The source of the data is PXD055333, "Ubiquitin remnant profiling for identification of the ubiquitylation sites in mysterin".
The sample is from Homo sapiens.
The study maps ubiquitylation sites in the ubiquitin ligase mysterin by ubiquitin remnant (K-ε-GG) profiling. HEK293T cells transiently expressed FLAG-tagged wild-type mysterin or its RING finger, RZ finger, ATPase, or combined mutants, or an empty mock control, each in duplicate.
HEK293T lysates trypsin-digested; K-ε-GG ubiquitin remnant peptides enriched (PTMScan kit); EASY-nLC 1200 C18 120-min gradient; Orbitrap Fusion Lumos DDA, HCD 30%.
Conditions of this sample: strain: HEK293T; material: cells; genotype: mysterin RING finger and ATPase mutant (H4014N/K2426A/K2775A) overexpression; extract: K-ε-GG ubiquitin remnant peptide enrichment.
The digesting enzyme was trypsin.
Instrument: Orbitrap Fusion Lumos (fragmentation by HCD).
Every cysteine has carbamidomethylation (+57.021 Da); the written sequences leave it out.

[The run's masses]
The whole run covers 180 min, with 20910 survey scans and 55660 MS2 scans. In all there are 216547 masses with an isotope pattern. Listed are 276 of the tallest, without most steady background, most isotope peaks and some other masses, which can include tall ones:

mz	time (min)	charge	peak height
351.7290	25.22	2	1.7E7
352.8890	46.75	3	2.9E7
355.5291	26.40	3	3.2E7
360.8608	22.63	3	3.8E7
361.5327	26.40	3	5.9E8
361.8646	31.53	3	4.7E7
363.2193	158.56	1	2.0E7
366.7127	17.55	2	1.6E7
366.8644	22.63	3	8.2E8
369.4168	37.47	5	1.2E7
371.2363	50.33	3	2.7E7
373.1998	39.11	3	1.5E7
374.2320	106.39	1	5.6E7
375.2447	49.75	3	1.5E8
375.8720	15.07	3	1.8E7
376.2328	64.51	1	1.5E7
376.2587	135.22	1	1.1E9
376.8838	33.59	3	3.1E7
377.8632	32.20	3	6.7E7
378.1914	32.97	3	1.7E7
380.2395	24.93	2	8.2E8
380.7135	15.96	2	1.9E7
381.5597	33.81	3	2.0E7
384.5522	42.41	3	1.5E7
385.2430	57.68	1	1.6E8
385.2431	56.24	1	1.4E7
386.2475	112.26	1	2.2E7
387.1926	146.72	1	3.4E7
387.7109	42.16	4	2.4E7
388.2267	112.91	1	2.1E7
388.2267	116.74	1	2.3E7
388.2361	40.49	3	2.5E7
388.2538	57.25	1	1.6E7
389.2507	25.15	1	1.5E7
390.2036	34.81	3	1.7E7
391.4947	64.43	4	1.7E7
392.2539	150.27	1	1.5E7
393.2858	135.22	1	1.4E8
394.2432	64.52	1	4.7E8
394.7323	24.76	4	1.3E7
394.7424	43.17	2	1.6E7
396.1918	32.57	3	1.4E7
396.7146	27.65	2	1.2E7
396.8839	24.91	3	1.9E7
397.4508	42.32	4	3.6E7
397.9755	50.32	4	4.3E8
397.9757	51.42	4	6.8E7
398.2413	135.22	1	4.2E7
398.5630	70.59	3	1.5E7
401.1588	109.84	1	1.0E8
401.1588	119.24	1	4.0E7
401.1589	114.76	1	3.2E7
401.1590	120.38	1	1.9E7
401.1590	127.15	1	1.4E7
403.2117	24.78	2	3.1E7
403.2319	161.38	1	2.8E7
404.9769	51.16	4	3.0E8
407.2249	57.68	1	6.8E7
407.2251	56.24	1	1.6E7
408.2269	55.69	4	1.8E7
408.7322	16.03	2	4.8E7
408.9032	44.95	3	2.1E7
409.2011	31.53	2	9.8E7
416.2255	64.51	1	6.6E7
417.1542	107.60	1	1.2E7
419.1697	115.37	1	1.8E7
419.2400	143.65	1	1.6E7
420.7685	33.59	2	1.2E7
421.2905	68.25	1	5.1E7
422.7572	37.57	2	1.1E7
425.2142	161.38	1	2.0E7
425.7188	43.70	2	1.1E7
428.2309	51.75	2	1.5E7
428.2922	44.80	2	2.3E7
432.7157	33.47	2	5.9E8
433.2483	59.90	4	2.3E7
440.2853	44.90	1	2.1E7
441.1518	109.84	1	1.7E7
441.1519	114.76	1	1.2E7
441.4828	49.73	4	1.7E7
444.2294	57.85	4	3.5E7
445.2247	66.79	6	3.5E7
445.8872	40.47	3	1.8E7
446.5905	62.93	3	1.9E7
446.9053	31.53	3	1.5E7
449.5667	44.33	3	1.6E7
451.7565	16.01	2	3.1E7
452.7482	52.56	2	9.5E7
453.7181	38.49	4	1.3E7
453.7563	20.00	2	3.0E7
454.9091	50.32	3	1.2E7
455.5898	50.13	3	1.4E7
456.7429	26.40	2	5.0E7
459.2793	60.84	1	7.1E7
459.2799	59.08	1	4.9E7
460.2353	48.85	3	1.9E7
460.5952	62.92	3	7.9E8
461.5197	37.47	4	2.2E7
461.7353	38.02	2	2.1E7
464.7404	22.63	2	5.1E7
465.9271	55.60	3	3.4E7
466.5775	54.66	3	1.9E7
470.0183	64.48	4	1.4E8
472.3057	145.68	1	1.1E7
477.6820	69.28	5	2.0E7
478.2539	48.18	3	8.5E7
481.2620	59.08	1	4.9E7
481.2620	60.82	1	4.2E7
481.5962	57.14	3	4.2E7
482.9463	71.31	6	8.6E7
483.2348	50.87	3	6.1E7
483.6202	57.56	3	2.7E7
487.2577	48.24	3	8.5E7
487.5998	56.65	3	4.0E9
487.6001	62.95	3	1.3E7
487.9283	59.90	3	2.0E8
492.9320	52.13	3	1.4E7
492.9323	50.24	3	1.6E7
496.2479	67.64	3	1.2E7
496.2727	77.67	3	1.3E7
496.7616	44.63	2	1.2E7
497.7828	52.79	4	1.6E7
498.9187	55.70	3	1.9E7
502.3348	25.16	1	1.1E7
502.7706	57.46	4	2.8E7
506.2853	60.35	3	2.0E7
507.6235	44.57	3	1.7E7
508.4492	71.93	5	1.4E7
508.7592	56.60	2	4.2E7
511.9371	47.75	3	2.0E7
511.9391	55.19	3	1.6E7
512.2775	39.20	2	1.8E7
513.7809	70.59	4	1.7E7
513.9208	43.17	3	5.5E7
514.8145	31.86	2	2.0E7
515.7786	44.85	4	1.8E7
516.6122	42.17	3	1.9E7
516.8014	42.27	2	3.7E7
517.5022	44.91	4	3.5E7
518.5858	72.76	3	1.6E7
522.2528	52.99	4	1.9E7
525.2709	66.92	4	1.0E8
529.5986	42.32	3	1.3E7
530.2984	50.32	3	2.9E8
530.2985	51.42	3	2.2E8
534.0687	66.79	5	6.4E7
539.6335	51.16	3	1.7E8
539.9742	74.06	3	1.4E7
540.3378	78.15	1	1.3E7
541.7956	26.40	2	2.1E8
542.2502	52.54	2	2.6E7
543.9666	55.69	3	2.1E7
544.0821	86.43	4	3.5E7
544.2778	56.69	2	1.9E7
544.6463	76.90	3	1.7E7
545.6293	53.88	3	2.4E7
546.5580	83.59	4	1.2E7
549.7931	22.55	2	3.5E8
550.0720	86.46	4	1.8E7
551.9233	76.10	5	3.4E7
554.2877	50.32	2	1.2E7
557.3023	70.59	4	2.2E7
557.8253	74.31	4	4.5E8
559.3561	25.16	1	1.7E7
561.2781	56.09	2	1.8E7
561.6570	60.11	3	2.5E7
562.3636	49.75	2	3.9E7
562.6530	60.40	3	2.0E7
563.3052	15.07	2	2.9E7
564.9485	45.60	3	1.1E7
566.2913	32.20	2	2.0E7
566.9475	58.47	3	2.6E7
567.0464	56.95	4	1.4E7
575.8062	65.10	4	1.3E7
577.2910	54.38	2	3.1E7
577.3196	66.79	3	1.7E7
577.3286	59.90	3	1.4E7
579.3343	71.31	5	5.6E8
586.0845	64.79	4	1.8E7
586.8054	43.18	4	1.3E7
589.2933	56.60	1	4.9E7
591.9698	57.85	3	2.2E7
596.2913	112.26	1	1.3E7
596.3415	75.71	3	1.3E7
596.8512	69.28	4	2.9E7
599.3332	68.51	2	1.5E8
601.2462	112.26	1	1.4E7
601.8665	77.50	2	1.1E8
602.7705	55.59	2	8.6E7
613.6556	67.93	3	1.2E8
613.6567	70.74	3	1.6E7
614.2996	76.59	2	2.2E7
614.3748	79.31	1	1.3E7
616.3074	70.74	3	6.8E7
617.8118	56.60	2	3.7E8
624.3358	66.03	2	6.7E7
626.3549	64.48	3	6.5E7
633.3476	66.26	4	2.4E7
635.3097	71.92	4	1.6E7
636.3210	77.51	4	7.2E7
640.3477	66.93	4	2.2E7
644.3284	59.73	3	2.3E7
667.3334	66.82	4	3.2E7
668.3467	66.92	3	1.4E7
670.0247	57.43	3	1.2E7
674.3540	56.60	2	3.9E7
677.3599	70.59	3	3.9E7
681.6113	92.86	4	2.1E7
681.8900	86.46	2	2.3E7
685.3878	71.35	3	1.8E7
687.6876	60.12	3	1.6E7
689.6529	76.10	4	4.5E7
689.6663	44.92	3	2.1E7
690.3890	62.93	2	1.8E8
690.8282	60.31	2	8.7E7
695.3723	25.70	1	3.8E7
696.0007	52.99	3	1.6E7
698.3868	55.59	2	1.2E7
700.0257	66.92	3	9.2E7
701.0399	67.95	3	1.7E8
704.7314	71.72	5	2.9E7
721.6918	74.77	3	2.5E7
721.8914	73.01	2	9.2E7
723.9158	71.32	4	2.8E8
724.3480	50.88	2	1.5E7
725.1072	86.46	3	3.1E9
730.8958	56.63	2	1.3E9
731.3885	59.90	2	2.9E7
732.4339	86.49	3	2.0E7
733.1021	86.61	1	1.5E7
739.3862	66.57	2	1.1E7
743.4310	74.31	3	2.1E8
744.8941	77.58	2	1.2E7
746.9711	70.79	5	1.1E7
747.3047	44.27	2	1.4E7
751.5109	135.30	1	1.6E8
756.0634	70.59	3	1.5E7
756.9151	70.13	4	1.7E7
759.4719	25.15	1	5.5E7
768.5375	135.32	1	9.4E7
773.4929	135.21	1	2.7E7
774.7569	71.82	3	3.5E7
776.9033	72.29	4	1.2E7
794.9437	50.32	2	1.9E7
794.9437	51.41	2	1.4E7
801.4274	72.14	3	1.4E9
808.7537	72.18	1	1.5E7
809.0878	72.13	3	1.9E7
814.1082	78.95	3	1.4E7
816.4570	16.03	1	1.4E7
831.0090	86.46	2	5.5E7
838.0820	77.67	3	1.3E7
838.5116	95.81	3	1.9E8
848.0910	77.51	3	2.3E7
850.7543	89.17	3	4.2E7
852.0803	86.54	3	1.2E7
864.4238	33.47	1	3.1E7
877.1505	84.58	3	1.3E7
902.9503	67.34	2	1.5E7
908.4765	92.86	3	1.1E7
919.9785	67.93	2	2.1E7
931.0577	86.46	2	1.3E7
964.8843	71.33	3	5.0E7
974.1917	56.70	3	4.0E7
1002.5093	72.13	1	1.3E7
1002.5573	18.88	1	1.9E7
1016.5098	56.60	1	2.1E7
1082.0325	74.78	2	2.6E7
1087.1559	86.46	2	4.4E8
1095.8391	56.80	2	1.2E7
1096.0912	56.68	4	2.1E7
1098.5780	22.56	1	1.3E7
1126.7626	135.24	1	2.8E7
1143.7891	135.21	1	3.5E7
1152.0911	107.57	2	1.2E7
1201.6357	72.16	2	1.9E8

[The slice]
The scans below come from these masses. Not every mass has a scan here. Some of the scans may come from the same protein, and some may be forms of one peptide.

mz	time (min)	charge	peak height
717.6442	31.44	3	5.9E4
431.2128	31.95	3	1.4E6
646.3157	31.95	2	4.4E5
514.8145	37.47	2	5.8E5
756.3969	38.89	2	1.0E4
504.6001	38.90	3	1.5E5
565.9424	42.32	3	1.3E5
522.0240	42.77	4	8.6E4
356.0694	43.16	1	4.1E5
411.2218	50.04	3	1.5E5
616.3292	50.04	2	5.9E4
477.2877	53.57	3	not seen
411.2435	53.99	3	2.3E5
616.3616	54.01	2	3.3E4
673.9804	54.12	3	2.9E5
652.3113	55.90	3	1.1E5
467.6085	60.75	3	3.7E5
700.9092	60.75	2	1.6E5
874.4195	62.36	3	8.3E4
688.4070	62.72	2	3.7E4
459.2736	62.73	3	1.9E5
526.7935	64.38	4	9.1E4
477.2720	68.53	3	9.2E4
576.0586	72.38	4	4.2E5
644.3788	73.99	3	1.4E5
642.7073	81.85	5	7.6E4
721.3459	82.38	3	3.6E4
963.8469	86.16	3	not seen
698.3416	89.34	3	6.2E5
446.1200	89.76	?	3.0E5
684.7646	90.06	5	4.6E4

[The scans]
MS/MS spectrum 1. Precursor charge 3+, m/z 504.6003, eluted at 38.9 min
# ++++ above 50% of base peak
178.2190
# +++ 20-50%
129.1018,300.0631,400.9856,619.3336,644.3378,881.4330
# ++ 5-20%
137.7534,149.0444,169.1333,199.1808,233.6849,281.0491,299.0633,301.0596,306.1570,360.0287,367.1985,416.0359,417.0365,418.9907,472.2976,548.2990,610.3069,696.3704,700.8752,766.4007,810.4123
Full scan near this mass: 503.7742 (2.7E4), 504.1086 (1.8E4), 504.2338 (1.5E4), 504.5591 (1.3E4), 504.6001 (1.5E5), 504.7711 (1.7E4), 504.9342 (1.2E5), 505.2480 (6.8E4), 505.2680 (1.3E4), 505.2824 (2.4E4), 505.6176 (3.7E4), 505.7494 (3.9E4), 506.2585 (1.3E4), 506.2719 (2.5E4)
Rank 1: KFPVTENSK[+114.0429]GYK, very likely, 85%
Protein: Nicotinamide phosphoribosyltransferase (NAMPT, P43490)
Explained peaks: 367.1985 [y3], 696.3704 [y5], 810.4123 [y6], 472.2976 [b4], 129.1018 [y1-18], 610.3069 [y10-17^2]

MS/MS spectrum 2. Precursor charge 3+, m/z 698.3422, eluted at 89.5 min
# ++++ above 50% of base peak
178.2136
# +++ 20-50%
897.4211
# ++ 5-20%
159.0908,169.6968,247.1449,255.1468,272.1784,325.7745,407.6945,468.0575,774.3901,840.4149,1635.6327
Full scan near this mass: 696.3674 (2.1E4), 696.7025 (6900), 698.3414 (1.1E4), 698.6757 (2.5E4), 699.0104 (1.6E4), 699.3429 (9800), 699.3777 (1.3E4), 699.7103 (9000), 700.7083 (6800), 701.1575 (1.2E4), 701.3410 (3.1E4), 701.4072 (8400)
Rank 1: WLDMLNNWDKWMAK[+114.0429]K, long shot, 30%; alternatively WLDMLNNWDK[+114.0429]WMAKK, long shot, 20%; alternatively WLDMLNNWDKWMAKK[+114.0429], long shot, 5%
Localization is not certain.
Protein: TBC1 domain family member 10A (TBC1D10A, Q9BXI6), if the peptide is right
Explained peaks, taking the likeliest candidate: 774.3901 [y11^2], 897.4211 [y13^2], 272.1784 [a2], 159.0908 [imm W]

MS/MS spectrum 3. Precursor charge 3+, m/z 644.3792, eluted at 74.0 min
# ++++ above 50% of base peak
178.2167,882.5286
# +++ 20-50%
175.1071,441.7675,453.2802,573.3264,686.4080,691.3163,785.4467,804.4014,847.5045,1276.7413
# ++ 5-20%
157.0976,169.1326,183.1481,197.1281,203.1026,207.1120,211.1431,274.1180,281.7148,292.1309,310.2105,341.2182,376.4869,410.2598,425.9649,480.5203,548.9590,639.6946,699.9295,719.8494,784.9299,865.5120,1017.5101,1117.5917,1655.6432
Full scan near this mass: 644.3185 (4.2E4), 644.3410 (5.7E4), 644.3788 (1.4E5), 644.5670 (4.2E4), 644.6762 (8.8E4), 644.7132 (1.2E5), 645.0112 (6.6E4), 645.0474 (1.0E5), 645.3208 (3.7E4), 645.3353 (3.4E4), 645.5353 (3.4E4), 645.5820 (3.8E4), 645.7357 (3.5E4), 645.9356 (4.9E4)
Rank 1: TTPLK[+114.0429]PSPLPVIPDTIK, very likely, 90%
Protein: E3 ubiquitin-protein ligase HUWE1 (HUWE1, Q7Z6Z7)
Explained peaks: 573.3264 [y5], 686.4080 [y6], 882.5286 [y8], 441.7675 [y8^2], 1276.7413 [y12], 203.1026 [b2], 175.1071 [a2], 310.2105 [int. LPV], 453.2802 [int. PLK[+114.0429]]

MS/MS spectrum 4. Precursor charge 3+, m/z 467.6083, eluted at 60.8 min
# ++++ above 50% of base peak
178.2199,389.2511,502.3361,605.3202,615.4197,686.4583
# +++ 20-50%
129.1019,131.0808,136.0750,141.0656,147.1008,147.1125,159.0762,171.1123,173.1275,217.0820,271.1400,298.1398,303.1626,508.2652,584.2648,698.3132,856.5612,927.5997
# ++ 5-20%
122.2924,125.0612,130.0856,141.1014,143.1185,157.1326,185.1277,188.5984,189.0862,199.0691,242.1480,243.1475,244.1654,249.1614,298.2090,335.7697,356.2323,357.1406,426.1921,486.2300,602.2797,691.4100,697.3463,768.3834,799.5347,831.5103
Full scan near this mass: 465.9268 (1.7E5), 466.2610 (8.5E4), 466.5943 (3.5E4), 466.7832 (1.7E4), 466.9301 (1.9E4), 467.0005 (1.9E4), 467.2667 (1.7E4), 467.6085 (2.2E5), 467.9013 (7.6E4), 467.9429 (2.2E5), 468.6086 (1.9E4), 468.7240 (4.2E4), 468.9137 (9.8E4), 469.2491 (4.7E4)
Rank 1: GTDTVAGLALIK[+114.0429]K, near certain, 99%
Protein: Nicotinamide phosphoribosyltransferase (NAMPT, P43490)
Explained peaks: 147.1125 [y1], 389.2511 [y2], 502.3361 [y3], 615.4197 [y4], 686.4583 [y5], 799.5347 [y6], 856.5612 [y7], 927.5997 [y8], 159.0762 [b2], 602.2797 [b7], 129.1019 [y1-18], 130.0856 [y1-17], 141.0656 [b2-18], 357.1406 [b4-18], 584.2648 [b7-18], 697.3463 [b8-18], 768.3834 [b9-18], 131.0808 [a2], 143.1185 [int. VA-28], 157.1326 [int. LA-28], 171.1123 [int. VA], 185.1277 [int. LA], 189.0862 [int. TD-28], 217.0820 [int. TD], 242.1480 [int. AGL], 356.2323 [int. IK[+114.0429]]

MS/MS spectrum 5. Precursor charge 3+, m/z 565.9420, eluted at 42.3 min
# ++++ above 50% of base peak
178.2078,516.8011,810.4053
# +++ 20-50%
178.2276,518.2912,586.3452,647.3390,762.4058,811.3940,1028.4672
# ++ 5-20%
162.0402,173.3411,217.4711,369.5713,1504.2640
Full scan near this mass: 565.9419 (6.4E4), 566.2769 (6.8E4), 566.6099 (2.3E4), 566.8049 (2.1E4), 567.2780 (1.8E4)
Rank 1: VK[+114.0429]ACQGQYETIER, very likely, 90%
Protein: TBC1 domain family member 10A (TBC1D10A, Q9BXI6)
Explained peaks: 518.2912 [y4], 647.3390 [y5], 810.4053 [y6]

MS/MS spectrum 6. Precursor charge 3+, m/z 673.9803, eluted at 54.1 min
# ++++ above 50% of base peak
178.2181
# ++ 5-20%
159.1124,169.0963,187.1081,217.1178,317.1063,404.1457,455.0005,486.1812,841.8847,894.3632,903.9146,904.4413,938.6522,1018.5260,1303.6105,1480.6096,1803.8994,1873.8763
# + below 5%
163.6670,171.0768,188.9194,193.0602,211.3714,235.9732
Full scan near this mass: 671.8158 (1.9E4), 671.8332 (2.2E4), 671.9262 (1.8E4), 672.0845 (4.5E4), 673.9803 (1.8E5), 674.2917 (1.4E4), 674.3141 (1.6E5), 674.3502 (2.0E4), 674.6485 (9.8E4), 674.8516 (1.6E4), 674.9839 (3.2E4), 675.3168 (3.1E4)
Rank 1: VSSDNVADLHEK[+114.0429]YSGSTP, toss-up, 60%
Protein: Proteasome subunit beta type-5 (PSMB5, P28074), if the peptide is right
Explained peaks: 217.1178 [y2], 187.1081 [b2], 169.0963 [b2-18], 486.1812 [b5-17], 159.1124 [a2]

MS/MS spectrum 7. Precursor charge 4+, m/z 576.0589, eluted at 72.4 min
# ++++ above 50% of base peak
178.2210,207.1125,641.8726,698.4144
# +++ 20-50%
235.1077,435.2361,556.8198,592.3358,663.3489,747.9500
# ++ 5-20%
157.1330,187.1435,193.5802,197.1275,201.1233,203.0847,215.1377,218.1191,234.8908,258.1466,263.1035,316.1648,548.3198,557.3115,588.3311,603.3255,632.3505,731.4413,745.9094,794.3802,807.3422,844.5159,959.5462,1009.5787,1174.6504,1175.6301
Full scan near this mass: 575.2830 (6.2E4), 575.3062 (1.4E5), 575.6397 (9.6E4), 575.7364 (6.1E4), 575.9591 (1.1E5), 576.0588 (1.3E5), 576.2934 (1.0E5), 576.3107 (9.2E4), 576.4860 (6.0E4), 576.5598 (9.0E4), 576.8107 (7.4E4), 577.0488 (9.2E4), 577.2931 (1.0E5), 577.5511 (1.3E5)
Rank 1: FDMAENVVIVASQK[+114.0429]RPLGGR, very likely, 90%
Protein: E3 ubiquitin-protein ligase HUWE1 (HUWE1, Q7Z6Z7)
Explained peaks: 556.8198 [y9^2], 592.3358 [y10^2], 641.8726 [y11^2], 698.4144 [y12^2], 747.9500 [y13^2], 263.1035 [b2], 807.3422 [b7], 235.1077 [a2], 203.0847 [int. MA], 258.1466 [int. VAS]

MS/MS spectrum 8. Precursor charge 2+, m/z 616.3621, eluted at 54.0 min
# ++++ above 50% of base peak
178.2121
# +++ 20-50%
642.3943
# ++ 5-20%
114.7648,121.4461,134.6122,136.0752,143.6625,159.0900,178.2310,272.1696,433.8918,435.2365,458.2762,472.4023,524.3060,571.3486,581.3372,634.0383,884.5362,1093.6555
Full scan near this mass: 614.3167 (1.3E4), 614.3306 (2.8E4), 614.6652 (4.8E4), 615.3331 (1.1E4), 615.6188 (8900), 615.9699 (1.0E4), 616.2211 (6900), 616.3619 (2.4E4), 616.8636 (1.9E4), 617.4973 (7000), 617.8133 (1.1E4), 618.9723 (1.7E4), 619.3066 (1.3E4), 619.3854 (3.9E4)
Rank 1: ALYK[+114.0429]AISVPR, near certain, 99%
Protein: Desmoplakin (DSP, P15924)
Explained peaks: 272.1696 [y2], 458.2762 [y4], 571.3486 [y5], 642.3943 [y6], 884.5362 [y7], 524.3060 [y8^2], 136.0752 [imm Y]

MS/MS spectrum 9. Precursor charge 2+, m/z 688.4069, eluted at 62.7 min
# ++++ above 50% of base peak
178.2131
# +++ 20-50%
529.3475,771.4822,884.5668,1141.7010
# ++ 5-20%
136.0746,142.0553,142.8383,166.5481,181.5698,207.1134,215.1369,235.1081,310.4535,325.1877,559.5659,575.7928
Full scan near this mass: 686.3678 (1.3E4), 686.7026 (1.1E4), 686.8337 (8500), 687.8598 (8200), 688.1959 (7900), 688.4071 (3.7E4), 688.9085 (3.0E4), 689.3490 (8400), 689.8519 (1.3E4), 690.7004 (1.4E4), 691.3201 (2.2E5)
Rank 1: YASGLLK[+114.0429]AGLIR, very likely, 90%
Protein: Segment polarity protein dishevelled homolog DVL-2 (DVL2, O14641)
Explained peaks: 529.3475 [y5], 771.4822 [y6], 884.5668 [y7], 1141.7010 [y10], 235.1081 [b2], 207.1134 [a2], 136.0746 [imm Y]

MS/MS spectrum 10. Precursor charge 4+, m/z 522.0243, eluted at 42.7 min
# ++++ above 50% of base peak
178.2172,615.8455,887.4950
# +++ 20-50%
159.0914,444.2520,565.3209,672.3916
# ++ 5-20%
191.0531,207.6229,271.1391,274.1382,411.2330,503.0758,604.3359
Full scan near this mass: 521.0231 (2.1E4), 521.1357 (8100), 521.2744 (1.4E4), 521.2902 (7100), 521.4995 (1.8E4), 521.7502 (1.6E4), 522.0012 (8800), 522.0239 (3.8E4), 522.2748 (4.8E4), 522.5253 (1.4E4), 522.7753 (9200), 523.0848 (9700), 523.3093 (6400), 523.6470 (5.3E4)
Rank 1: NPDTQWITK[+114.0429]PVHK[+114.0429]HR, toss-up, 40%
Protein: Large ribosomal subunit protein eL15 (RPL15, P61313), if the peptide is right
Explained peaks: 887.4950 [y6], 444.2520 [y6^2], 565.3209 [y7^2], 615.8455 [y8^2], 672.3916 [y9^2], 159.0914 [imm W]

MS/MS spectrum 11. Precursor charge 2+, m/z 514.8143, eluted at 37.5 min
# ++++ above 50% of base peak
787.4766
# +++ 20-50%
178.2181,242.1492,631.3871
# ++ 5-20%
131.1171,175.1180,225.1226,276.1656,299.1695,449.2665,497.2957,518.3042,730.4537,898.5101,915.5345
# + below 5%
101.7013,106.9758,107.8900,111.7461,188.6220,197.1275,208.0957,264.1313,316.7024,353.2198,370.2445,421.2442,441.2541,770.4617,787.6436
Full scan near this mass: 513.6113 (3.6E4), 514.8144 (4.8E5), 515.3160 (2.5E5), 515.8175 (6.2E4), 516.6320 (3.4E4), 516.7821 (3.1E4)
Rank 1: LQGVIK[+114.0429]TR, near certain, 99%
Protein: Serine/threonine-protein kinase ATR (ATR, Q13535)
Explained peaks: 175.1180 [y1], 276.1656 [y2], 518.3042 [y3], 631.3871 [y4], 730.4537 [y5], 787.4766 [y6], 915.5345 [y7], 242.1492 [b2], 299.1695 [b3], 898.5101 [y7-17], 449.2665 [y7-18^2], 225.1226 [b2-17]

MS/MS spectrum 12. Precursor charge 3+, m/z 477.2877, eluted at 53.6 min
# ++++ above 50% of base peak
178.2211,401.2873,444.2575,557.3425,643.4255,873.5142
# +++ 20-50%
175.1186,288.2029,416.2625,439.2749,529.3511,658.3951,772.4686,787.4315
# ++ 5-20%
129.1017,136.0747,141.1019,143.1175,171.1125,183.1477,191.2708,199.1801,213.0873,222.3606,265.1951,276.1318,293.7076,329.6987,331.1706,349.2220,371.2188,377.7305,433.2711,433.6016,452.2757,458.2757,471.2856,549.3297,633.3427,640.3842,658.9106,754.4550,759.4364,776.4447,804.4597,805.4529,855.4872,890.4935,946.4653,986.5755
Rank 1: RSSLLTEK[+114.0429]LLR, near certain, 99%
Protein: E3 ubiquitin-protein ligase HUWE1 (HUWE1, Q7Z6Z7)
Explained peaks: 175.1186 [y1], 288.2029 [y2], 401.2873 [y3], 643.4255 [y4], 772.4686 [y5], 873.5142 [y6], 331.1706 [b3], 444.2575 [b4], 557.3425 [b5], 658.3951 [b6], 329.6987 [b6^2], 787.4315 [b7], 754.4550 [y5-18], 377.7305 [y5-18^2], 640.3842 [b6-18], 416.2625 [a4], 759.4364 [a7], 471.2856 [parent-18^3]

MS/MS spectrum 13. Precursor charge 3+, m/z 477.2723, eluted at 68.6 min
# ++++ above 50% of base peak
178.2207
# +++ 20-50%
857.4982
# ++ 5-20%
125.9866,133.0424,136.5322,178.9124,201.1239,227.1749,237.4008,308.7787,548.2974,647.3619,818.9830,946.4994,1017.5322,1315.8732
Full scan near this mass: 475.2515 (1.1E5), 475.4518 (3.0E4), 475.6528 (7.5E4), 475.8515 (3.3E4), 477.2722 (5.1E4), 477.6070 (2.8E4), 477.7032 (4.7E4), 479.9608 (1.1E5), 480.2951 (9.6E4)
Rank 1: VSLICPLVK[+114.0429]MR, very likely, 90%
Protein: E3 SUMO-protein ligase PIAS4 (PIAS4, Q8N2W9)
Explained peaks: 548.2974 [y3], 647.3619 [y4], 857.4982 [y6], 1017.5322 [y7], 133.0424 [imm C(cam)]

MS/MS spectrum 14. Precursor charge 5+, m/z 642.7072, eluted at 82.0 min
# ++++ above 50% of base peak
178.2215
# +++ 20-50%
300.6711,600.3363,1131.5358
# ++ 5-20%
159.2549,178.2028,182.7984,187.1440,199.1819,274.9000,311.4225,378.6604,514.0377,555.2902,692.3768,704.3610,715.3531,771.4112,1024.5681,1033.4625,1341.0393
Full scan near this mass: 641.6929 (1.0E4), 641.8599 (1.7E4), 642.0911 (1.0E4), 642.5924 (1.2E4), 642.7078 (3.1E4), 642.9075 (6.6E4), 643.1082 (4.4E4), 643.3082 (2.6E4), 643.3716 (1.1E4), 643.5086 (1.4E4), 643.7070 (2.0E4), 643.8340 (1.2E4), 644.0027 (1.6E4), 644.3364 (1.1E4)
Rank 1: DLHMMK[+114.0429]YPPSATTLHFEFYADPGAEVK, toss-up, 60%
Protein: E3 ubiquitin-protein ligase HUWE1 (HUWE1, Q7Z6Z7), if the peptide is right
Explained peaks: 600.3363 [y6], 300.6711 [y6^2], 715.3531 [y7], 1033.4625 [b7]

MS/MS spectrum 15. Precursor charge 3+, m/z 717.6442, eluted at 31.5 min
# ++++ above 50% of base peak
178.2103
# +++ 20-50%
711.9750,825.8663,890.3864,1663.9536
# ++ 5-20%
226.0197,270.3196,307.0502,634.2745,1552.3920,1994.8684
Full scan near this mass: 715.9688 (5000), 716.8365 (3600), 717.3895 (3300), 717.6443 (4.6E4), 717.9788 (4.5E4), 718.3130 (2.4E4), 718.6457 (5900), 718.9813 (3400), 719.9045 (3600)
Rank 1: EK[+114.0429]EGSRGEEDTGQEEGGSR, toss-up, 60%
Protein: E3 ubiquitin-protein ligase HUWE1 (HUWE1, Q7Z6Z7), if the peptide is right
Explained peaks: 634.2745 [y6], 825.8663 [y16^2], 890.3864 [y17^2], 711.9750 [parent-17^3]

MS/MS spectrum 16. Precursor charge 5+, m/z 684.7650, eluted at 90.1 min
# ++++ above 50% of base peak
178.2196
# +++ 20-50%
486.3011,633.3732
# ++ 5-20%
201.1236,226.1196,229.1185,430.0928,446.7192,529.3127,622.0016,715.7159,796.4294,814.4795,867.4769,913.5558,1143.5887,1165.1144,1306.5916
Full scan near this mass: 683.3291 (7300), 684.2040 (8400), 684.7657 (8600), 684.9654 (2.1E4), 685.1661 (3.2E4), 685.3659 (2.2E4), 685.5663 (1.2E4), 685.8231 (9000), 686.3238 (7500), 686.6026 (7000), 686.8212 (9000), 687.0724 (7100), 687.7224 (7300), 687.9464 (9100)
Rank 1: DIVHKPGPIVLTVAK[+114.0429]CWDPSPQAYFTLPR, long shot, 30%; alternatively DIVHK[+114.0429]PGPIVLTVAKCWDPSPQAYFTLPR, long shot, 25%
Localization is not certain.
Protein: Segment polarity protein dishevelled homolog DVL-2 (DVL2, O14641), if the peptide is right
Explained peaks, taking the likeliest candidate: 486.3011 [y4], 633.3732 [y5], 796.4294 [y6], 867.4769 [y7], 229.1185 [b2], 201.1236 [a2]

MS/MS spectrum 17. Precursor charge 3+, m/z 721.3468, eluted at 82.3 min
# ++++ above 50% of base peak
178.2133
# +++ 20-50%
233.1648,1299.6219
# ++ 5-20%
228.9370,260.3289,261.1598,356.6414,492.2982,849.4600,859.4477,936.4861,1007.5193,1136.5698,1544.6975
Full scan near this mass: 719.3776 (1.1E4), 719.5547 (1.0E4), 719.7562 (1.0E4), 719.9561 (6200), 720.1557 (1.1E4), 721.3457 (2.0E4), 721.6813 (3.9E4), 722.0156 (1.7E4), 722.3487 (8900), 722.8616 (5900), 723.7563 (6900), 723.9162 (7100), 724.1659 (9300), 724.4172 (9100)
Rank 1: FIEDLNMYEASK[+114.0429]DGLFR, near certain, 99%
Protein: LIM domain-containing protein 1 (LIMD1, Q9UGP4)
Explained peaks: 492.2982 [y4], 849.4600 [y6], 936.4861 [y7], 1007.5193 [y8], 1136.5698 [y9], 1299.6219 [y10], 1544.6975 [y12], 261.1598 [b2], 233.1648 [a2]

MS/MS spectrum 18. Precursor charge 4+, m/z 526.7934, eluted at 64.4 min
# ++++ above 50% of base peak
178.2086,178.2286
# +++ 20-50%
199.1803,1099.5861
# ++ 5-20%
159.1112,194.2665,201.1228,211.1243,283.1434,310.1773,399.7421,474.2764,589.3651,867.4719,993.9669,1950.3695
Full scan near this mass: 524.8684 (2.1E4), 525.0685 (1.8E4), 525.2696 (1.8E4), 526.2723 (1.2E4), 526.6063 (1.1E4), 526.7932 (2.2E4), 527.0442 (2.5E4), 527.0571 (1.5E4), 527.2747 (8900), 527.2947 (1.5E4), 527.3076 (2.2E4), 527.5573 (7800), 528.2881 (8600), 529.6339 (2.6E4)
Rank 1: ISDLGLAVHVPEGQTIK[+114.0429]GR, toss-up, 60%
Protein: G protein-coupled receptor kinase 6 (GRK6, P43250), if the peptide is right
Explained peaks: 474.2764 [y3], 1099.5861 [y9], 201.1228 [b2]

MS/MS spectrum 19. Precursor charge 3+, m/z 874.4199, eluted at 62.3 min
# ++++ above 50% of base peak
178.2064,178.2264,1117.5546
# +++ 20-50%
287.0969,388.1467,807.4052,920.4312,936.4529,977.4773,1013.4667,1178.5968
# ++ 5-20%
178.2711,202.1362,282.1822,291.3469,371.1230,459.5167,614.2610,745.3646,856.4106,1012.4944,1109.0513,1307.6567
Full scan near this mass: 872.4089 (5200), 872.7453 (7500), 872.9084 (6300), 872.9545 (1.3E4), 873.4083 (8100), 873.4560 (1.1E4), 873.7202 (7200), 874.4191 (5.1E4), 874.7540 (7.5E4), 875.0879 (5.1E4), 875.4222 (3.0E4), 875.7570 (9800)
Rank 1: GNDTPLALESTNTEK[+114.0429]ETSLEETK, very likely, 90%
Protein: E3 ubiquitin-protein ligase HUWE1 (HUWE1, Q7Z6Z7)
Explained peaks: 807.4052 [y7], 936.4529 [y8], 1178.5968 [y9], 1307.6567 [y10], 920.4312 [y15^2], 1012.4944 [y17^2], 1117.5546 [y19^2], 287.0969 [b3], 388.1467 [b4], 1109.0513 [y19-17^2], 371.1230 [b4-17], 282.1822 [int. PLA]

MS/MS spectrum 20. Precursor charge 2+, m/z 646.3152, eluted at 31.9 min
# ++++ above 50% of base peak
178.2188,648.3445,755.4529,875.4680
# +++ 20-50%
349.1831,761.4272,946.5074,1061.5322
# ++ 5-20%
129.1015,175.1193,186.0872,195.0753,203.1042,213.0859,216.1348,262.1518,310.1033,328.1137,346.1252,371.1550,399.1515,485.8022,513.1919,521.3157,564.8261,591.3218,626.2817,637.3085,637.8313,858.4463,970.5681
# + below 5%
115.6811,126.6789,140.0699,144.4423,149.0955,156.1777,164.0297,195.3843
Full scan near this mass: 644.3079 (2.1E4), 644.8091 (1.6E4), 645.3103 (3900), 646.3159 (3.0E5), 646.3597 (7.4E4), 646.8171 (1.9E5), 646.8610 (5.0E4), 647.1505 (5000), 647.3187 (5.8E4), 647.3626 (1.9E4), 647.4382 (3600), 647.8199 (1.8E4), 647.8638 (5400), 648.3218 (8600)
Rank 1: ETDANLGK[+114.0429]SSR, near certain, 99%
Protein: Vesicle transport through interaction with t-SNAREs homolog 1A (VTI1A, Q96AJ9)
Explained peaks: 175.1193 [y1], 262.1518 [y2], 349.1831 [y3], 591.3218 [y4], 648.3445 [y5], 761.4272 [y6], 875.4680 [y7], 946.5074 [y8], 1061.5322 [y9], 346.1252 [b3], 858.4463 [y7-17], 213.0859 [b2-18], 328.1137 [b3-18], 399.1515 [b4-18], 513.1919 [b5-18], 626.2817 [b6-18], 203.1042 [a2], 637.3085 [parent-18^2], 186.0872 [int. AN]

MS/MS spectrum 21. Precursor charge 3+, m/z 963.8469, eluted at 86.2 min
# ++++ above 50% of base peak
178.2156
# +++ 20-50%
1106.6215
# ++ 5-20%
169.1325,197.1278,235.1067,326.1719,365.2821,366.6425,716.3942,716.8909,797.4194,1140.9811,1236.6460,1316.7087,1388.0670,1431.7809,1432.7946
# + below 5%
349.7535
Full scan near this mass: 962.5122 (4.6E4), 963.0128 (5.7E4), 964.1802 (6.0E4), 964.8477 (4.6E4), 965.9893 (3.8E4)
Rank 1: DFPVESVK[+114.0429]LTEVPVEPVLTVHPESK, toss-up, 60%
Protein: Pinin (PNN, Q9H307), if the peptide is right
Explained peaks: 797.4194 [y7], 1106.6215 [y10], 1431.7809 [y13], 716.3942 [y13^2], 1316.7087 [y12-18], 235.1067 [a2], 326.1719 [int. PVE], 716.8909 [y13^2 isotope], 1432.7946 [y13 isotope]

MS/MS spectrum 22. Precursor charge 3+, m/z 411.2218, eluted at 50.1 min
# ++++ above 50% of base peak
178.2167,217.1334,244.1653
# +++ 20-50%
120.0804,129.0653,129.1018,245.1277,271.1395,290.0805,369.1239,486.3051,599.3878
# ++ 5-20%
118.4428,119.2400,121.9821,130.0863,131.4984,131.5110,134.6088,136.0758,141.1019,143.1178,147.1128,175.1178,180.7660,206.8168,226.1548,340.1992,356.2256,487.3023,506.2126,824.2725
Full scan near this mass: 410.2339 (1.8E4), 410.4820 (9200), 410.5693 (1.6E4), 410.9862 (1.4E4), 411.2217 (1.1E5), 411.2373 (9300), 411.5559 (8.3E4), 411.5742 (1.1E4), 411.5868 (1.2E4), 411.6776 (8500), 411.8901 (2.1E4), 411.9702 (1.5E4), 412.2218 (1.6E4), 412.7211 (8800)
Rank 1: ECPFVIK[+114.0429]PK, near certain, 99%
Protein: E3 ubiquitin-protein ligase HUWE1 (HUWE1, Q7Z6Z7)
Explained peaks: 147.1128 [y1], 244.1653 [y2], 486.3051 [y3], 599.3878 [y4], 290.0805 [b2], 129.1018 [y1-18], 130.0863 [y1-17], 226.1548 [y2-18], 369.1239 [b3-18], 120.0804 [imm F]

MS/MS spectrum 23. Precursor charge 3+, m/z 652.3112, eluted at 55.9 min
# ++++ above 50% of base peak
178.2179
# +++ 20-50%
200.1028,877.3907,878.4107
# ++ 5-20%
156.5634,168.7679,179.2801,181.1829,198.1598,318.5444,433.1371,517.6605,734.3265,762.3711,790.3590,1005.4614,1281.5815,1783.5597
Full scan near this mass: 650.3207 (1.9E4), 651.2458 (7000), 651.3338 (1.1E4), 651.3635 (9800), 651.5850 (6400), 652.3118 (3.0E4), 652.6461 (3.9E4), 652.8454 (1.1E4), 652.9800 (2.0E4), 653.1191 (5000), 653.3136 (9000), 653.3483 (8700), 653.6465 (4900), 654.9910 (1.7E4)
Rank 1: AQMTK[+114.0429]YLQSNSNNWR, very likely, 90%
Protein: E3 ubiquitin-protein ligase HUWE1 (HUWE1, Q7Z6Z7)
Explained peaks: 790.3590 [y6], 877.3907 [y7], 762.3711 [y11^2], 878.4107 [y13^2], 200.1028 [b2]

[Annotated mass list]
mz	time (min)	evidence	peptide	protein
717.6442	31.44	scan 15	EK[+114.0429]EGSRGEEDTGQEEGGSR (uncertain)	HUWE1, if the peptide is right
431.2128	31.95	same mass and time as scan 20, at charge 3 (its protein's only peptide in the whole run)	ETDANLGK[+114.0429]SSR	VTI1A (rests on one peptide)
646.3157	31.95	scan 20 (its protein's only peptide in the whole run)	ETDANLGK[+114.0429]SSR	VTI1A (rests on one peptide)
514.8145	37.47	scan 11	LQGVIK[+114.0429]TR	ATR
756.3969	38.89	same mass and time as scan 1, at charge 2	KFPVTENSK[+114.0429]GYK	NAMPT
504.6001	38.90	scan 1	KFPVTENSK[+114.0429]GYK	NAMPT
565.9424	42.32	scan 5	VK[+114.0429]ACQGQYETIER	TBC1D10A
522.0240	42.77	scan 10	NPDTQWITK[+114.0429]PVHK[+114.0429]HR (only a guess)	RPL15, if the peptide is right
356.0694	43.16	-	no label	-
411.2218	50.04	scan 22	ECPFVIK[+114.0429]PK	HUWE1
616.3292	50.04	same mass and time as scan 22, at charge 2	ECPFVIK[+114.0429]PK	HUWE1
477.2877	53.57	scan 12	RSSLLTEK[+114.0429]LLR	HUWE1
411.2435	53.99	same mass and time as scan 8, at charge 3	ALYK[+114.0429]AISVPR	DSP
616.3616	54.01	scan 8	ALYK[+114.0429]AISVPR	DSP
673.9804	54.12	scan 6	VSSDNVADLHEK[+114.0429]YSGSTP (uncertain)	PSMB5, if the peptide is right
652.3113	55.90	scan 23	AQMTK[+114.0429]YLQSNSNNWR	HUWE1
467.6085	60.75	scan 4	GTDTVAGLALIK[+114.0429]K	NAMPT
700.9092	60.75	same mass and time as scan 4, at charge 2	GTDTVAGLALIK[+114.0429]K	NAMPT
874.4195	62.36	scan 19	GNDTPLALESTNTEK[+114.0429]ETSLEETK	HUWE1
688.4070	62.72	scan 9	YASGLLK[+114.0429]AGLIR	DVL2
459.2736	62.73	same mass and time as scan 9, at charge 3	YASGLLK[+114.0429]AGLIR	DVL2
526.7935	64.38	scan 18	ISDLGLAVHVPEGQTIK[+114.0429]GR (uncertain)	GRK6, if the peptide is right
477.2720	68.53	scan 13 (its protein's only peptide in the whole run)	VSLICPLVK[+114.0429]MR	PIAS4 (rests on one peptide)
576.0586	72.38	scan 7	FDMAENVVIVASQK[+114.0429]RPLGGR	HUWE1
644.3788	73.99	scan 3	TTPLK[+114.0429]PSPLPVIPDTIK	HUWE1
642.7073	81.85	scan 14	DLHMMK[+114.0429]YPPSATTLHFEFYADPGAEVK (uncertain)	HUWE1, if the peptide is right
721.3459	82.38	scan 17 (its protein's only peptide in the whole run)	FIEDLNMYEASK[+114.0429]DGLFR	LIMD1 (rests on one peptide)
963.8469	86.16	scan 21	DFPVESVK[+114.0429]LTEVPVEPVLTVHPESK (uncertain)	PNN, if the peptide is right
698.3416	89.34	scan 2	WLDMLNNWDKWMAK[+114.0429]K (only a guess)	TBC1D10A, if the peptide is right
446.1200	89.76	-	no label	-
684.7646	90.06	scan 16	DIVHKPGPIVLTVAK[+114.0429]CWDPSPQAYFTLPR (only a guess)	DVL2, if the peptide is right

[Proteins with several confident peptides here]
- Scans 1 and 4: 2 peptides of Nicotinamide phosphoribosyltransferase (NAMPT, P43490). These scans cover residues 217-229 and 331-342 of its 491 residues.
- Scans 3, 7, 12, 19, 22 and 23: 6 peptides of E3 ubiquitin-protein ligase HUWE1 (HUWE1, Q7Z6Z7). These scans cover residues 470-478, 1604-1618, 1719-1741, 1927-1943, 3445-3455 and 3684-3703 of its 4374 residues. Scans 14 and 15 may belong here too.